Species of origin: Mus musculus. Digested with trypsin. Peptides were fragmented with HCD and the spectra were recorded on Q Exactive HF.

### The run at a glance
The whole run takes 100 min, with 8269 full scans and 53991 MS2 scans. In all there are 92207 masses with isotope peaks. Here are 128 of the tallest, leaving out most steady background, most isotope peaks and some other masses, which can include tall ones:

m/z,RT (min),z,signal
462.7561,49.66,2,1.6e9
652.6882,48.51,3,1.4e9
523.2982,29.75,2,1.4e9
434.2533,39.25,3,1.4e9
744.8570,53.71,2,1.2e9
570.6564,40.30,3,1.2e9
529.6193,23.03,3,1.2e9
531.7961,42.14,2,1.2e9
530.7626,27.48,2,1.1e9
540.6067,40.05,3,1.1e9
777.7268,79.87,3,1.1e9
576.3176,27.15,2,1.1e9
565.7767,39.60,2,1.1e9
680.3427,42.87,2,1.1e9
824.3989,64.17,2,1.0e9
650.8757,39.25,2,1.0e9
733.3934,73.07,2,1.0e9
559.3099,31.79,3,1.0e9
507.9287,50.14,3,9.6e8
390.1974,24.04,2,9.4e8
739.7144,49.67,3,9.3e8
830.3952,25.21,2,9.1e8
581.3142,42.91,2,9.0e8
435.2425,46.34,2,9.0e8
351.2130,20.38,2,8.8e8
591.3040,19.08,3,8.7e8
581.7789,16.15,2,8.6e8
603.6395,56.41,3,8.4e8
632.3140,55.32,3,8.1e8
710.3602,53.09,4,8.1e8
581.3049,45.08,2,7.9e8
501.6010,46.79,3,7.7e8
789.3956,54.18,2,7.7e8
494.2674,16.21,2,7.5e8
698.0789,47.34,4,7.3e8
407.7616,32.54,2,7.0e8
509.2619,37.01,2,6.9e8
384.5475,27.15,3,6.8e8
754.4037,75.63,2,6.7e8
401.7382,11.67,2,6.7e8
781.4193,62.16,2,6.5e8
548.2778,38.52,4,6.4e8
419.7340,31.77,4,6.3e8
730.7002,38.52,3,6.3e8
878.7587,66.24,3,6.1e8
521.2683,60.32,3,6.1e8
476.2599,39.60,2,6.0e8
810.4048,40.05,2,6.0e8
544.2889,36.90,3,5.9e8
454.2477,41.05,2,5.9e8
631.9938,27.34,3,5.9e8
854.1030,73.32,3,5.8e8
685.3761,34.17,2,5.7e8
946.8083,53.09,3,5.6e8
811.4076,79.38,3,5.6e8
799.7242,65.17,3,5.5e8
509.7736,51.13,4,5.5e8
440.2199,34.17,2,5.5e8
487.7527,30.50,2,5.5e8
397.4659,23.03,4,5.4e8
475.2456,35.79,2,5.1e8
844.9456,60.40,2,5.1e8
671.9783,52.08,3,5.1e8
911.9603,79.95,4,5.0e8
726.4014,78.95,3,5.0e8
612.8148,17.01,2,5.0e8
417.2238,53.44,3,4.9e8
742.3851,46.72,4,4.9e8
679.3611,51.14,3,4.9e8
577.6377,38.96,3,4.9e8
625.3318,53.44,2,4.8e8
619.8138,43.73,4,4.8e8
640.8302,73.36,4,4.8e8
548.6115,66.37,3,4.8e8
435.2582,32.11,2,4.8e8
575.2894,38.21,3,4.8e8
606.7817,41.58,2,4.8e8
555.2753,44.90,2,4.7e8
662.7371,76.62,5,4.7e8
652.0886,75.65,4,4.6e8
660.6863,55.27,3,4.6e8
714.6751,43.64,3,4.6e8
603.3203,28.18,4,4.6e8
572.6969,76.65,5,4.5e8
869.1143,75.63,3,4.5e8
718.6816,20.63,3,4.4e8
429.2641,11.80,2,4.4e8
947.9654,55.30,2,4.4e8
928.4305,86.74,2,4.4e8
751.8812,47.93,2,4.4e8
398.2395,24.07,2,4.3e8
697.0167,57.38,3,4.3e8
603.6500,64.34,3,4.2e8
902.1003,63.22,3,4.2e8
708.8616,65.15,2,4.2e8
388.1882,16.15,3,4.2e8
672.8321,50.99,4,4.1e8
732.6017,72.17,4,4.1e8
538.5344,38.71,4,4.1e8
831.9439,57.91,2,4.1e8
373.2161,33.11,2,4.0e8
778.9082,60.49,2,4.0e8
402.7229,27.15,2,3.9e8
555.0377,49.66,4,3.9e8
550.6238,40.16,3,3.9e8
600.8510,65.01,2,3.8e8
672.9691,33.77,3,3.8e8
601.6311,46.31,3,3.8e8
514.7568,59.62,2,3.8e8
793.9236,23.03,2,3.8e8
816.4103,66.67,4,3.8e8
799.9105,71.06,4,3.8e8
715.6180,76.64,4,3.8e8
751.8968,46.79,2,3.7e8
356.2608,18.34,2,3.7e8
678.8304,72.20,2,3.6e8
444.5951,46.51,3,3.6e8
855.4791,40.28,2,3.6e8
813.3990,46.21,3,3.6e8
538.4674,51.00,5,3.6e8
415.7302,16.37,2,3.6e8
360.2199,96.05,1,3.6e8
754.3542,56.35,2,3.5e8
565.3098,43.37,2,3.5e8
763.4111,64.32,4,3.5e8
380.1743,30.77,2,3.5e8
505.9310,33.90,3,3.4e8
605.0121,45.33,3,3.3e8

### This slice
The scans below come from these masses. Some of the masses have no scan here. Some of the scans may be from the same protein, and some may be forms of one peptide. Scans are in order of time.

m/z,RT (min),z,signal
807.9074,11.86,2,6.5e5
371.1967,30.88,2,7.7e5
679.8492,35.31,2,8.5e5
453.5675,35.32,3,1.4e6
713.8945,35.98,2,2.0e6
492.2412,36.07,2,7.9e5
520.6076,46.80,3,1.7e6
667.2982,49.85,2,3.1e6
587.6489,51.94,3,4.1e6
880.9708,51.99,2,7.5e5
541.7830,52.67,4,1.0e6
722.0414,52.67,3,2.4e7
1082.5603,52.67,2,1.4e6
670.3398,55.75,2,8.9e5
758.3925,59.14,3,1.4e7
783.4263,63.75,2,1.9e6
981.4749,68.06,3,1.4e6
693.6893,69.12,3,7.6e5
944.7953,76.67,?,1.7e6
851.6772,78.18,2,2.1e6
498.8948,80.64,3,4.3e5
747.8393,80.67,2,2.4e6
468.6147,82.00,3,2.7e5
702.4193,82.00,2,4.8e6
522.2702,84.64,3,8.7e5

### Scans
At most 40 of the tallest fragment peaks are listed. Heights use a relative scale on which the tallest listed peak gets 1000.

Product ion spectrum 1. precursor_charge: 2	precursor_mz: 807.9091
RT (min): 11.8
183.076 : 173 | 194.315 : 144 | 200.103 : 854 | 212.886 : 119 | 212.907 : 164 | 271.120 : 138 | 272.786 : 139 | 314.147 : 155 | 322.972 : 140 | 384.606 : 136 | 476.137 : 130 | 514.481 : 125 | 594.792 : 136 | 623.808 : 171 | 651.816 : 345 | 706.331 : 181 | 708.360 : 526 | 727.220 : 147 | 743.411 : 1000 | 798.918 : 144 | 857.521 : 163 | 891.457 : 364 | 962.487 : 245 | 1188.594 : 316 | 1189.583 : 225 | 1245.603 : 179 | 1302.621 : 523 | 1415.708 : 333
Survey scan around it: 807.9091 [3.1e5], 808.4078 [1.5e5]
Fragment matches:
y7: 706.331
y9: 891.457
y10: 962.487
y12: 1188.594
y12++: 594.792
y13: 1245.603
y14: 1302.621
y14++: 651.816
y15: 1415.708
y15++: 708.360
b2: 200.103
b2-NH3: 183.076
Call: AQIGGPEAGKSEQSGAK [0.90]
Source protein: Heat shock protein beta-1 (Hspb1, P14602)

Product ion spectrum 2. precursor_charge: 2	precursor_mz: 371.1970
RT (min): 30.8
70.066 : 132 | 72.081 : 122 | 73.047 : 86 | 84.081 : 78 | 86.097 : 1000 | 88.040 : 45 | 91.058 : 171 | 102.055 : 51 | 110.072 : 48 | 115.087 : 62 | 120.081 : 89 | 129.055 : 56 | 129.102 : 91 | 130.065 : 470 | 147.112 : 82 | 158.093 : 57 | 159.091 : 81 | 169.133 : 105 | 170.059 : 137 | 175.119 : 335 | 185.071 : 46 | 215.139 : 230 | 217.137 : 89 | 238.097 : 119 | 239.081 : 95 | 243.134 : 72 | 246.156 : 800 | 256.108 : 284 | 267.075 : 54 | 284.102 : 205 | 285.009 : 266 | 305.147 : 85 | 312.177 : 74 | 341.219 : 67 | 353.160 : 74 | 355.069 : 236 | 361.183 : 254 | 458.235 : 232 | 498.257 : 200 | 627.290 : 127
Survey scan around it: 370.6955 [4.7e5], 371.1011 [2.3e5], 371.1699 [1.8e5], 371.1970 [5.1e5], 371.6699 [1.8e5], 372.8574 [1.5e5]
Fragment matches:
y1: 175.119
y2: 246.156
y3: 361.183
y1-NH3: 158.093
a2: 169.133
imm. P: 70.066
imm. V: 72.081
imm. D: 88.040
Call: VPPSDAR [0.60]; else VSPPEGR [0.35]
Different peptides fit this precursor.
Source protein: Uncharacterized protein (E030037K01Rik, Q3UPZ6), if the peptide is right

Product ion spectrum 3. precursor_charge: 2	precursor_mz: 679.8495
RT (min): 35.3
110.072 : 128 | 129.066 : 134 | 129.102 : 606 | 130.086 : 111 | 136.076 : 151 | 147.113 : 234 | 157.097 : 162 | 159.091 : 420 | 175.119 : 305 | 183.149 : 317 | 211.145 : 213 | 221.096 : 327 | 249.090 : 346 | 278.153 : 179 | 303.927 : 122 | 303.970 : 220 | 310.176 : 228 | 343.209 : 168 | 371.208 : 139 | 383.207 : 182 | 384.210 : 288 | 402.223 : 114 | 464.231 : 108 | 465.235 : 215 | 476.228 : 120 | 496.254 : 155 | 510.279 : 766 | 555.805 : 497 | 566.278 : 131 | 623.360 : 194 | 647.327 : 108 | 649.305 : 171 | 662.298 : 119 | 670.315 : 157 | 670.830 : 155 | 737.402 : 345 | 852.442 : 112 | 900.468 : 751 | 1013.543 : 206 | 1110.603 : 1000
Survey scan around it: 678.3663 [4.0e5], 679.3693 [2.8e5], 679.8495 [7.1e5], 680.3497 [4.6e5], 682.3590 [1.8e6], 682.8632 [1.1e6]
Fragment matches:
y1: 175.119
y4: 510.279
y5: 623.360
y6: 737.402
y7: 900.468
y8: 1013.543
y9: 1110.603
y9++: 555.805
b2: 249.090
a2: 221.096
internal PL-CO: 183.149
internal PL: 211.145
imm. H: 110.072
imm. Y: 136.076
Call: M[+15.9949]TPLYNLPTHR [0.99]
Source protein: Ryanodine receptor 1 (Ryr1, E9PZQ0)

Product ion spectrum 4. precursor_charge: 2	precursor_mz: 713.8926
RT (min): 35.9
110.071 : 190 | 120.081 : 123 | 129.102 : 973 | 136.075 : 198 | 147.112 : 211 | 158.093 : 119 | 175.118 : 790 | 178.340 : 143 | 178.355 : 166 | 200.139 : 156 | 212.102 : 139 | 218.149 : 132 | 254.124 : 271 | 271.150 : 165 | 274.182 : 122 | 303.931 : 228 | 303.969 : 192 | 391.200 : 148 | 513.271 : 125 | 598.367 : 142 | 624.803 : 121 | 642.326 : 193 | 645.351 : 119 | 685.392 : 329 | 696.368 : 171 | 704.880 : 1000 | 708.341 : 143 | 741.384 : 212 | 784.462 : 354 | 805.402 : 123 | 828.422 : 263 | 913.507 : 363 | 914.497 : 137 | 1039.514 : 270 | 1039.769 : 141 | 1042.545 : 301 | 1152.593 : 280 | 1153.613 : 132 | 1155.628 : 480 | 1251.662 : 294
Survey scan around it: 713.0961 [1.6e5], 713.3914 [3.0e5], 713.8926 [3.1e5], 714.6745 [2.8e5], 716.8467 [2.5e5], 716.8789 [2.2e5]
Fragment matches: none
Call: no confident match

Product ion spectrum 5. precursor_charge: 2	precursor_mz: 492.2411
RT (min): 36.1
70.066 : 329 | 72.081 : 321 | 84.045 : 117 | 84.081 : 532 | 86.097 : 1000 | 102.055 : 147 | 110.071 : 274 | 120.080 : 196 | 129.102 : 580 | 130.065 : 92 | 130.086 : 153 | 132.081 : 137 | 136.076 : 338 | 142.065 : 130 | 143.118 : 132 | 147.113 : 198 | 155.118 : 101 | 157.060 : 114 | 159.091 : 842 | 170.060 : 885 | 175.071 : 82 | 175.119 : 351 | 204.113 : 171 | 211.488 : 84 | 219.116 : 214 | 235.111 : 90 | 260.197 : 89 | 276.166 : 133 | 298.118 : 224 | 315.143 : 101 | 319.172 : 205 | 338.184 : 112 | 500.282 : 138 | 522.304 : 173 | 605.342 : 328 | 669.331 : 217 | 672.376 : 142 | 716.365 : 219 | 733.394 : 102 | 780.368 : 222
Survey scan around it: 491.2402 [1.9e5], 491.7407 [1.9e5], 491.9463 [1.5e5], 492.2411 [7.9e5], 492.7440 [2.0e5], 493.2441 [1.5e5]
Fragment matches:
y1: 175.119
y2: 338.184
y4: 522.304
y5: 669.331
b2: 315.143
y5-CH4SO: 605.342
y6-CH4SO: 733.394
y6-NH3: 780.368
b2-NH3: 298.118
imm. Q-NH3: 84.045
imm. L/I: 86.097
imm. Y: 136.076
imm. W: 159.091
Call: WQM[+15.9949]ALYR [0.99]
Source protein: Ryanodine receptor 1 (Ryr1, E9PZQ0)

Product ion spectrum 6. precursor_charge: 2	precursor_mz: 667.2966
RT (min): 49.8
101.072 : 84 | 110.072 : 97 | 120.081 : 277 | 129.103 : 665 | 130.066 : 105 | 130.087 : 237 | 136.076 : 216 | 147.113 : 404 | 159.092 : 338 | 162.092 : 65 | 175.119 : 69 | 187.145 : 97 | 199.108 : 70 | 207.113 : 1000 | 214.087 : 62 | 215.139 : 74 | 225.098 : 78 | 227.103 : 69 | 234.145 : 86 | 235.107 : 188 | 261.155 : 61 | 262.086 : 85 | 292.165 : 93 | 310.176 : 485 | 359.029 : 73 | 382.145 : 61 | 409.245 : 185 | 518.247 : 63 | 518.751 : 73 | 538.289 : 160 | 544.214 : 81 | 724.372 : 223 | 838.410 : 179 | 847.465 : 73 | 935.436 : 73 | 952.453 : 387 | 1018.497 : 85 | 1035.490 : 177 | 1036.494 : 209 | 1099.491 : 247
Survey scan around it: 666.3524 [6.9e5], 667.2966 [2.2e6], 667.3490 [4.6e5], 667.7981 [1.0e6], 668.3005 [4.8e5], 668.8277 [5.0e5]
Fragment matches:
y1: 147.113
y2: 310.176
y3: 409.245
y4: 538.289
y5: 724.372
y6: 838.410
y7: 952.453
y8: 1099.491
b2: 235.107
b3: 382.145
y1-H2O: 129.103
y1-NH3: 130.087
y2-H2O: 292.165
y8-CH4SO: 1035.490
a2: 207.113
internal M[+15.9949]N: 262.086
internal NNWE: 544.214
imm. F: 120.081
imm. Y: 136.076
imm. W: 159.092
y8-CH4SO 13C: 1036.494
Call: SFM[+15.9949]NNWEVYK [0.99]
Source protein: ATP-dependent 6-phosphofructokinase, muscle type (Pfkm, P47857)

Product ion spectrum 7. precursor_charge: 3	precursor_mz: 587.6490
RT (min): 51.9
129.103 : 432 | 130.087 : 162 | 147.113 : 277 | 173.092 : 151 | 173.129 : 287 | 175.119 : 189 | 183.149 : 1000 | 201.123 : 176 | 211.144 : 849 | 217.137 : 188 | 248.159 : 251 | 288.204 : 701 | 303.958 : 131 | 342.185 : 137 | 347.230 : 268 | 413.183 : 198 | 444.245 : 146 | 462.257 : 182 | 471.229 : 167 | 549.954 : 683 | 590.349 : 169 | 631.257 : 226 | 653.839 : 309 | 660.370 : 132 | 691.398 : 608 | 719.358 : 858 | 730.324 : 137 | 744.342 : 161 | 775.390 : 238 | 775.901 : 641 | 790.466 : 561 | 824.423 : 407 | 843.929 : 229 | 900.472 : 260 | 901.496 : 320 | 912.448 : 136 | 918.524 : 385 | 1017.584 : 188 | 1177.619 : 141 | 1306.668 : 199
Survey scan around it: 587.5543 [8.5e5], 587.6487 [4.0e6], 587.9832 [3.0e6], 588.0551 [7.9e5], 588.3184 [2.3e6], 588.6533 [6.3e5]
Fragment matches:
y1: 147.113
y2: 248.159
y3: 347.230
y4: 462.257
y5: 590.349
y6: 691.398
y7: 790.466
y8: 918.524
y9: 1017.584
y10: 1177.619
y11: 1306.668
y11++: 653.839
y12++: 719.358
y13++: 775.901
y14++: 824.423
y14+++: 549.954
b2: 211.144
b6: 744.342
y1-H2O: 129.103
y1-NH3: 130.087
y4-H2O: 444.245
y8-NH3: 901.496
a2: 183.149
internal VT-CO: 173.129
internal VT: 201.123
internal PLM: 342.185
internal PLME: 471.229
internal PLMEC[+57.0215]: 631.257
internal PLMEC[+57.0215]V: 730.324
Call: LPLMEC[+57.0215]VQVTKDVTK [0.99]
Source protein: ATP-dependent 6-phosphofructokinase, muscle type (Pfkm, P47857)

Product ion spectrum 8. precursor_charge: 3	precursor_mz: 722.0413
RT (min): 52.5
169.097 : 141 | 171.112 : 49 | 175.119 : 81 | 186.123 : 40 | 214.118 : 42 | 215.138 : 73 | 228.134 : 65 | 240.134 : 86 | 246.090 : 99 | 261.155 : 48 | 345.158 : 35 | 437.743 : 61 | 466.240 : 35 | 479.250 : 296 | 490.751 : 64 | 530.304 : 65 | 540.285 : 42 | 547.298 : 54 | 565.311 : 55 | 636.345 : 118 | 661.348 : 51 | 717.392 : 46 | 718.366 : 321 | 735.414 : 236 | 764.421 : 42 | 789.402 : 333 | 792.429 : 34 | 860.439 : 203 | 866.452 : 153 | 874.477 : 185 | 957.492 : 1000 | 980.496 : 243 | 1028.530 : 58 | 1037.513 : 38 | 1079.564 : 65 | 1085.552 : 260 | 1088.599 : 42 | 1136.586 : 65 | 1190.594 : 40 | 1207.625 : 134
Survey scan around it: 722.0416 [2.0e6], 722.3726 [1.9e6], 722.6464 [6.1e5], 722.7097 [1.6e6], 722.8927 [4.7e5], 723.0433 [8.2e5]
Fragment matches:
y1: 175.119
y5: 530.304
y6: 661.348
y7: 718.366
y8: 789.402
y9: 860.439
y10: 957.492
y10++: 479.250
y11: 1028.530
y12: 1085.552
b3: 228.134
b5: 466.240
b6: 565.311
b7: 636.345
b8: 735.414
b9: 866.452
b10: 980.496
b10++: 490.751
b11: 1079.564
b11++: 540.285
b12: 1136.586
b13: 1207.625
b6-H2O: 547.298
b13-NH3: 1190.594
internal AP: 169.097
internal GL: 171.112
internal NV-CO: 186.123
internal NV: 214.118
internal APA: 240.134
internal MN: 246.090
internal VMN: 345.158
Call: GGLHTVAVMNVGAPAAGMNAAVR [0.99]
Source protein: ATP-dependent 6-phosphofructokinase, muscle type (Pfkm, P47857)

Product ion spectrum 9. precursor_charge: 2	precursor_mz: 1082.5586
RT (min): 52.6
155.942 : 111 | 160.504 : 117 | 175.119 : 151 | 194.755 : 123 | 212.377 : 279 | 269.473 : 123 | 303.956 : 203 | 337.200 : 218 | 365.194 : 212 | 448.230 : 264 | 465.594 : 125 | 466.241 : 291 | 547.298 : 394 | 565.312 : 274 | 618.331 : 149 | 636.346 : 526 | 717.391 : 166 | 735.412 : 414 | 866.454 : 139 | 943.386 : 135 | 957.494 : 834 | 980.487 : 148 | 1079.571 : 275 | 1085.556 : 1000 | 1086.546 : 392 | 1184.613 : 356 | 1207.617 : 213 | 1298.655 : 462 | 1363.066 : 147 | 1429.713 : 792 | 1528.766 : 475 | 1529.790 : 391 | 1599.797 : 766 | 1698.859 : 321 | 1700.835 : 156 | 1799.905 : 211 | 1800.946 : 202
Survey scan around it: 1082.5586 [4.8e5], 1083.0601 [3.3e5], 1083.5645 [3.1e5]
Same neutral mass as scan 8, in a different charge state and at about the same time. Shared peaks include scan 8's b8, b9, b10, b11, b13, y1, y10 and y12.
Fragment matches:
y1: 175.119
y10: 957.494
y12: 1085.556
y13: 1184.613
y14: 1298.655
y15: 1429.713
y16: 1528.766
y17: 1599.797
y18: 1698.859
y19: 1799.905
b4: 365.194
b5: 466.241
b6: 565.312
b7: 636.346
b8: 735.412
b9: 866.454
b10: 980.487
b11: 1079.571
b13: 1207.617
b5-H2O: 448.230
b6-H2O: 547.298
b7-H2O: 618.331
b8-H2O: 717.391
a4: 337.200
Call: GGLHTVAVMNVGAPAAGMNAAVR [0.90]
Source protein: ATP-dependent 6-phosphofructokinase, muscle type (Pfkm, P47857)

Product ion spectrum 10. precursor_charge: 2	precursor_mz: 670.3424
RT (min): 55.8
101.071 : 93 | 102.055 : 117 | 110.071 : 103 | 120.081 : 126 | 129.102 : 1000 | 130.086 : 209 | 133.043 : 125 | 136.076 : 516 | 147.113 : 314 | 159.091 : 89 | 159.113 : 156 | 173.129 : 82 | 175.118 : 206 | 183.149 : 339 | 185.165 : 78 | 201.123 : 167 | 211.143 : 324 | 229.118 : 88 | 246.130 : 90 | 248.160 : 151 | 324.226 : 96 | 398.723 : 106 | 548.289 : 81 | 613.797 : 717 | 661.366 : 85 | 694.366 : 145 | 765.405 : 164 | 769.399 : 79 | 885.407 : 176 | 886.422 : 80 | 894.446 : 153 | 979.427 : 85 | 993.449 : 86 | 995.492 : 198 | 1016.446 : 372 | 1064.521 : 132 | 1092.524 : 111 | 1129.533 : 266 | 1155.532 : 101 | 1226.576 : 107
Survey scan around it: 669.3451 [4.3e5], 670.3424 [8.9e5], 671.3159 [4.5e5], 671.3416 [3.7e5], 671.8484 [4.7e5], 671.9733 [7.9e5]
Against scan 7, this peptide measures about 421.25 Da lighter. Recurring here: scan 7's b2, y1 and y2. Moved by the same mass, divided by the ion's charge: scan 7's y11 to 885.407 (y7 here), y14++ to 613.797 (y10++ here).
Fragment matches:
y1: 147.113
y2: 248.160
y7: 885.407
y8: 1016.446
y9: 1129.533
y10: 1226.576
y10++: 613.797
b2: 211.143
b3: 324.226
b8: 993.449
b9: 1092.524
y1-H2O: 129.102
y1-NH3: 130.086
a2: 183.149
a9: 1064.521
internal VT-CO: 173.129
internal VT: 201.123
imm. Q: 101.071
imm. C(cam): 133.043
Call: LPLMEC[+57.0215]VQVTK with a sodium ion in place of a proton (+21.982 Da) (unlocalised) [0.90]
Source protein: ATP-dependent 6-phosphofructokinase, muscle type (Pfkm, P47857) (or a close relative)

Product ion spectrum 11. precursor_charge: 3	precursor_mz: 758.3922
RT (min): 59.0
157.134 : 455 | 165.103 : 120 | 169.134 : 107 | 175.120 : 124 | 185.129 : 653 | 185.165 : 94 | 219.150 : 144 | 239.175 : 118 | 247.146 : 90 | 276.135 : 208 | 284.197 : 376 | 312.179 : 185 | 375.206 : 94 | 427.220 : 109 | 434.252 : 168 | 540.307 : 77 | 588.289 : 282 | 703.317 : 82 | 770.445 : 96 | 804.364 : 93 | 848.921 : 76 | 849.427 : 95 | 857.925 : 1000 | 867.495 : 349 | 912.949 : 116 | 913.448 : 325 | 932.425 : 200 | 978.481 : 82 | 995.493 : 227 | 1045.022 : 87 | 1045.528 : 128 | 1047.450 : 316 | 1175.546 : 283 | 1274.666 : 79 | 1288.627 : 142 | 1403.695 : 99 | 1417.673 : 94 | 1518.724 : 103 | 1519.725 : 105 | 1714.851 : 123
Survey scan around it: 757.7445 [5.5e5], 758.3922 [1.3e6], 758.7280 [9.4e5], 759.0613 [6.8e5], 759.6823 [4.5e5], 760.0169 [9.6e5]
Fragment matches:
y1: 175.120
y2: 312.179
y4: 588.289
y5: 703.317
y6: 804.364
y7: 932.425
y8: 1047.450
y9: 1175.546
y10: 1288.627
y11: 1417.673
y12: 1518.724
y14: 1714.851
y14++: 857.925
y16++: 995.493
y17++: 1045.022
b2: 185.129
b3: 284.197
y14-H2O++: 848.921
y15-H2O++: 912.949
y15-NH3++: 913.448
a2: 157.134
internal VF-CO: 219.150
internal VF: 247.146
internal FQ: 276.135
internal VFQ: 375.206
internal PVTE: 427.220
internal PVTEL: 540.307
y14-H2O++ 13C: 849.427
y17++ 13C: 1045.528
y12 13C: 1519.725
Call: ALVFQPVTELKDQTDFEHR [0.99]
Source protein: ATP-dependent 6-phosphofructokinase, muscle type (Pfkm, P47857)

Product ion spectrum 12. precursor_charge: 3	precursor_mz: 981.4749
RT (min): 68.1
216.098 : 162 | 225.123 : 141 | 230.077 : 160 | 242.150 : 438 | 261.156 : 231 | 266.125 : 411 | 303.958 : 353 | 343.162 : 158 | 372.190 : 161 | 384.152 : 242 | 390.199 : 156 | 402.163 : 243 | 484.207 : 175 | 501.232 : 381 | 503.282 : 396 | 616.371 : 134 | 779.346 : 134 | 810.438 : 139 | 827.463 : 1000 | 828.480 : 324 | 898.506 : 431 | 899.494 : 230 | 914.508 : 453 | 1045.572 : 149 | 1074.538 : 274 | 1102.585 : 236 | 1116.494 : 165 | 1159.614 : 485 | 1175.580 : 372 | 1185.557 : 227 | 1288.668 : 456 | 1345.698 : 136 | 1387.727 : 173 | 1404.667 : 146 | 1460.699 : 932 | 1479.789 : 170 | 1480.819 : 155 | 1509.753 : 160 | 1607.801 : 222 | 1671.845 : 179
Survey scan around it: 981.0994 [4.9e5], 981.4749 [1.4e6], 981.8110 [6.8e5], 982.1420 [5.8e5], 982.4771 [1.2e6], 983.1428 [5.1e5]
Fragment matches:
y12: 1345.698
y14: 1671.845
y19++: 1185.557
b2: 242.150
b2-NH3: 225.123
Call: LQESISDFYWYYSGKDVIEEQGKR selected as M+2 [0.60]; else another sequence or form [0.40]
Source protein: Ryanodine receptor 1 (Ryr1, E9PZQ0), if the peptide is right

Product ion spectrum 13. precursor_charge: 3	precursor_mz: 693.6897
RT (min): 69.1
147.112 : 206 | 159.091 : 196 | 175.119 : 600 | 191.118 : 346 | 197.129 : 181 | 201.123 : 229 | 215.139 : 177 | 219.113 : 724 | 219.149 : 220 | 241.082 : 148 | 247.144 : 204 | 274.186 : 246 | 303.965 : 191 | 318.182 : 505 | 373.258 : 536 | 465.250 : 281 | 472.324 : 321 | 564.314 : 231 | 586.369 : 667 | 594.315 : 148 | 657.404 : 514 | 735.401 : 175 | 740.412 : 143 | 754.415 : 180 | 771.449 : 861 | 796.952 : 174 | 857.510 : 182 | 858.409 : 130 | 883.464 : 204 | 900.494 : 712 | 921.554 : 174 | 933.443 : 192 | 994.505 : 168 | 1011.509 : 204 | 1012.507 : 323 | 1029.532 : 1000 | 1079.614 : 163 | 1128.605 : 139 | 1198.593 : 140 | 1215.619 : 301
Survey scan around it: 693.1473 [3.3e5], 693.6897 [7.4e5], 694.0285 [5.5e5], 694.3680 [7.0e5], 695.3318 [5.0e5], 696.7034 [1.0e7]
Fragment matches:
y1: 175.119
y2: 274.186
y3: 373.258
y4: 472.324
y5: 586.369
y6: 657.404
y7: 771.449
y8: 900.494
y9: 1029.532
y10: 1128.605
y11: 1215.619
b2: 219.113
b3: 318.182
b4: 465.250
b5: 564.314
y7-NH3: 754.415
y8-NH3: 883.464
y9-NH3: 1012.507
y11-NH3: 1198.593
b9-H2O: 933.443
a2: 191.118
internal VF-CO: 219.149
internal VF: 247.144
Call: FAVFVNGESVEENANVVVR [0.99]
Source protein: Ryanodine receptor 1 (Ryr1, E9PZQ0)

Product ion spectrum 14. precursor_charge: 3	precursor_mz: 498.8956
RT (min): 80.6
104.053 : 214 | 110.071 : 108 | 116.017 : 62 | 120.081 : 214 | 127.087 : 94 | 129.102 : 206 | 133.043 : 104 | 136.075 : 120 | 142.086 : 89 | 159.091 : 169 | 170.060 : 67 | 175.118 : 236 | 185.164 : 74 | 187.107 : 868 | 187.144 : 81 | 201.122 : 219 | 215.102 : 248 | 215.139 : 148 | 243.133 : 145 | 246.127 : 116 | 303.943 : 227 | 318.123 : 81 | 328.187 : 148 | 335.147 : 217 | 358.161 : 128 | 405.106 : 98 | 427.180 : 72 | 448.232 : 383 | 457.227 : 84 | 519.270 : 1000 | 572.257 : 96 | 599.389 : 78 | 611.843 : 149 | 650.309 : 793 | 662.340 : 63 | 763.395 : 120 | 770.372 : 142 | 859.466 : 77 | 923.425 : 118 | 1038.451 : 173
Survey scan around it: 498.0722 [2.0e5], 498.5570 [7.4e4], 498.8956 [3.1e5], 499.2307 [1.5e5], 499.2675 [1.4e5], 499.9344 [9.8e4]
Fragment matches:
y1: 175.118
y2: 335.147
y3: 448.232
y4: 519.270
y5: 650.309
y6: 763.395
y7: 923.425
y8: 1038.451
b2: 215.102
b3: 328.187
b4: 457.227
b5: 572.257
y2-NH3: 318.123
a2: 187.107
internal IE-CO: 215.139
internal IE: 243.133
internal IED: 358.161
internal EDC[+57.0215]: 405.106
imm. M: 104.053
imm. C(cam): 133.043
Call: DVIEDC[+57.0215]LMALC[+57.0215]R [0.99]
Source protein: Ryanodine receptor 1 (Ryr1, E9PZQ0)

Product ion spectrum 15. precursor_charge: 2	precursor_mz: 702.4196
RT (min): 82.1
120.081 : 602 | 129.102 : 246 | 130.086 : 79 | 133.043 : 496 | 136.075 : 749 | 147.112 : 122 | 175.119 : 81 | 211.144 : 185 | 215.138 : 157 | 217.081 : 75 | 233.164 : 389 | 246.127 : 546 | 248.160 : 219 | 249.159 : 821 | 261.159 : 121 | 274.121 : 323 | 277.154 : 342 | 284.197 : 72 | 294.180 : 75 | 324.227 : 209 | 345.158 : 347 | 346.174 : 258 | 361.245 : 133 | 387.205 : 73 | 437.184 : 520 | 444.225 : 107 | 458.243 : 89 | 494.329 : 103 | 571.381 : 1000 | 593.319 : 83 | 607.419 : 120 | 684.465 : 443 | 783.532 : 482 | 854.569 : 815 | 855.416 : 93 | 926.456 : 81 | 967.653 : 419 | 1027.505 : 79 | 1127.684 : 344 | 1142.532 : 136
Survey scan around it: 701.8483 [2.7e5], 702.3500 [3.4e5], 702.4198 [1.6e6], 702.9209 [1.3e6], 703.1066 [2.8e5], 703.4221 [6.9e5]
Fragment matches:
y1: 147.112
y2: 248.160
y3: 361.245
y5: 571.381
y6: 684.465
y7: 783.532
y8: 854.569
y9: 967.653
y10: 1127.684
b2: 277.154
b3: 437.184
y1-H2O: 129.102
y1-NH3: 130.086
a2: 249.159
internal LP: 211.144
internal IT: 215.138
internal LC[+57.0215]-CO: 246.127
internal LC[+57.0215]: 274.121
internal LAV: 284.197
internal LPL: 324.227
internal C[+57.0215]LA: 345.158
internal LC[+57.0215]L: 387.205
internal C[+57.0215]LAV: 444.225
internal LC[+57.0215]LA: 458.243
imm. C(cam): 133.043
imm. Y: 136.075
Call: YLC[+57.0215]LAVLPLITK [0.99]
Source protein: Ryanodine receptor 1 (Ryr1, E9PZQ0)

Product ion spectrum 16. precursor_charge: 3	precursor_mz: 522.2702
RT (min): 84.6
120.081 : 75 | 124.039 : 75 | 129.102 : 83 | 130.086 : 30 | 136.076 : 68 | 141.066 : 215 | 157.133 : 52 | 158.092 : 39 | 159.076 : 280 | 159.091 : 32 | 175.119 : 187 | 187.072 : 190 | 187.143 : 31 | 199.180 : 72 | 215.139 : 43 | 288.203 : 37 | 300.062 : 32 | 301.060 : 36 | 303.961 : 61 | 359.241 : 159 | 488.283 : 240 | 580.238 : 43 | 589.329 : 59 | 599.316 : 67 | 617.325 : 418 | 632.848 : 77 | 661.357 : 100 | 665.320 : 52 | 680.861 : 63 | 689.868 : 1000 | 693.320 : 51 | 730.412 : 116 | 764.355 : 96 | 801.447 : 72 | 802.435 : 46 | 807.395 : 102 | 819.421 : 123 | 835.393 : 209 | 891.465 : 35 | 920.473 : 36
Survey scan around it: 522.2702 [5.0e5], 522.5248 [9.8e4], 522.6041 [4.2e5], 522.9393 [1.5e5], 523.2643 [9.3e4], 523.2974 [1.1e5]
Fragment matches: none
Call: no peptide assigned

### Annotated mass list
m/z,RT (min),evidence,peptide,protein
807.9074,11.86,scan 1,AQIGGPEAGKSEQSGAK,Hspb1
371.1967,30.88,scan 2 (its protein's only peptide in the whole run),VPPSDAR (uncertain),"Uncharacterized protein (Q3UPZ6), if the peptide is right (rests on one peptide)"
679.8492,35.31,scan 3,M[+15.9949]TPLYNLPTHR,Ryr1
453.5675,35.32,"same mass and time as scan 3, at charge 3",M[+15.9949]TPLYNLPTHR,Ryr1
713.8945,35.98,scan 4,no label,-
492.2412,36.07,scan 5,WQM[+15.9949]ALYR,Ryr1
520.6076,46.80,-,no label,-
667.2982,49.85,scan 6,SFM[+15.9949]NNWEVYK,Pfkm
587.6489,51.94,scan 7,LPLMEC[+57.0215]VQVTKDVTK,Pfkm
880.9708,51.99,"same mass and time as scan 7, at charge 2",LPLMEC[+57.0215]VQVTKDVTK,Pfkm
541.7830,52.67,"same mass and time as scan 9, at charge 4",GGLHTVAVMNVGAPAAGMNAAVR,Pfkm
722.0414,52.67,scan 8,GGLHTVAVMNVGAPAAGMNAAVR,Pfkm
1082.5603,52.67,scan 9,GGLHTVAVMNVGAPAAGMNAAVR,Pfkm
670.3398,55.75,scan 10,LPLMEC[+57.0215]VQVTK with a sodium ion in place of a proton (+21.982 Da); the site is not settled,Pfkm (or a close relative)
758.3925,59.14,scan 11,ALVFQPVTELKDQTDFEHR,Pfkm
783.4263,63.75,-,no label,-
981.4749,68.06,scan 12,LQESISDFYWYYSGKDVIEEQGKR selected as M+2 (uncertain),"Ryr1, if the peptide is right"
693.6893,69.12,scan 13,FAVFVNGESVEENANVVVR,Ryr1
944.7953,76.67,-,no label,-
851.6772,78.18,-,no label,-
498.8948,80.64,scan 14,DVIEDC[+57.0215]LMALC[+57.0215]R,Ryr1
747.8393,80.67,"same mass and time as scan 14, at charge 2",DVIEDC[+57.0215]LMALC[+57.0215]R,Ryr1
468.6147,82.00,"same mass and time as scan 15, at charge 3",YLC[+57.0215]LAVLPLITK,Ryr1
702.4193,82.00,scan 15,YLC[+57.0215]LAVLPLITK,Ryr1
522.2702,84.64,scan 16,no label,-

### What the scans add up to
- Scans 3, 5, 13, 14 and 15: 5 peptides of Ryanodine receptor 1 (Ryr1, E9PZQ0). These scans cover residues 2338-2356, 2554-2565, 2602-2613, 3572-3578 and 3639-3649 of its 5035 residues. Scan 12 may belong here too.
- Scans 6, 7, 8, 9, 10 and 11: 5 peptides of ATP-dependent 6-phosphofructokinase, muscle type (Pfkm, P47857). These scans cover residues 346-360, 377-386, 398-420 and 717-735 of its 780 residues. 1 of the peptides could also come from a close relative.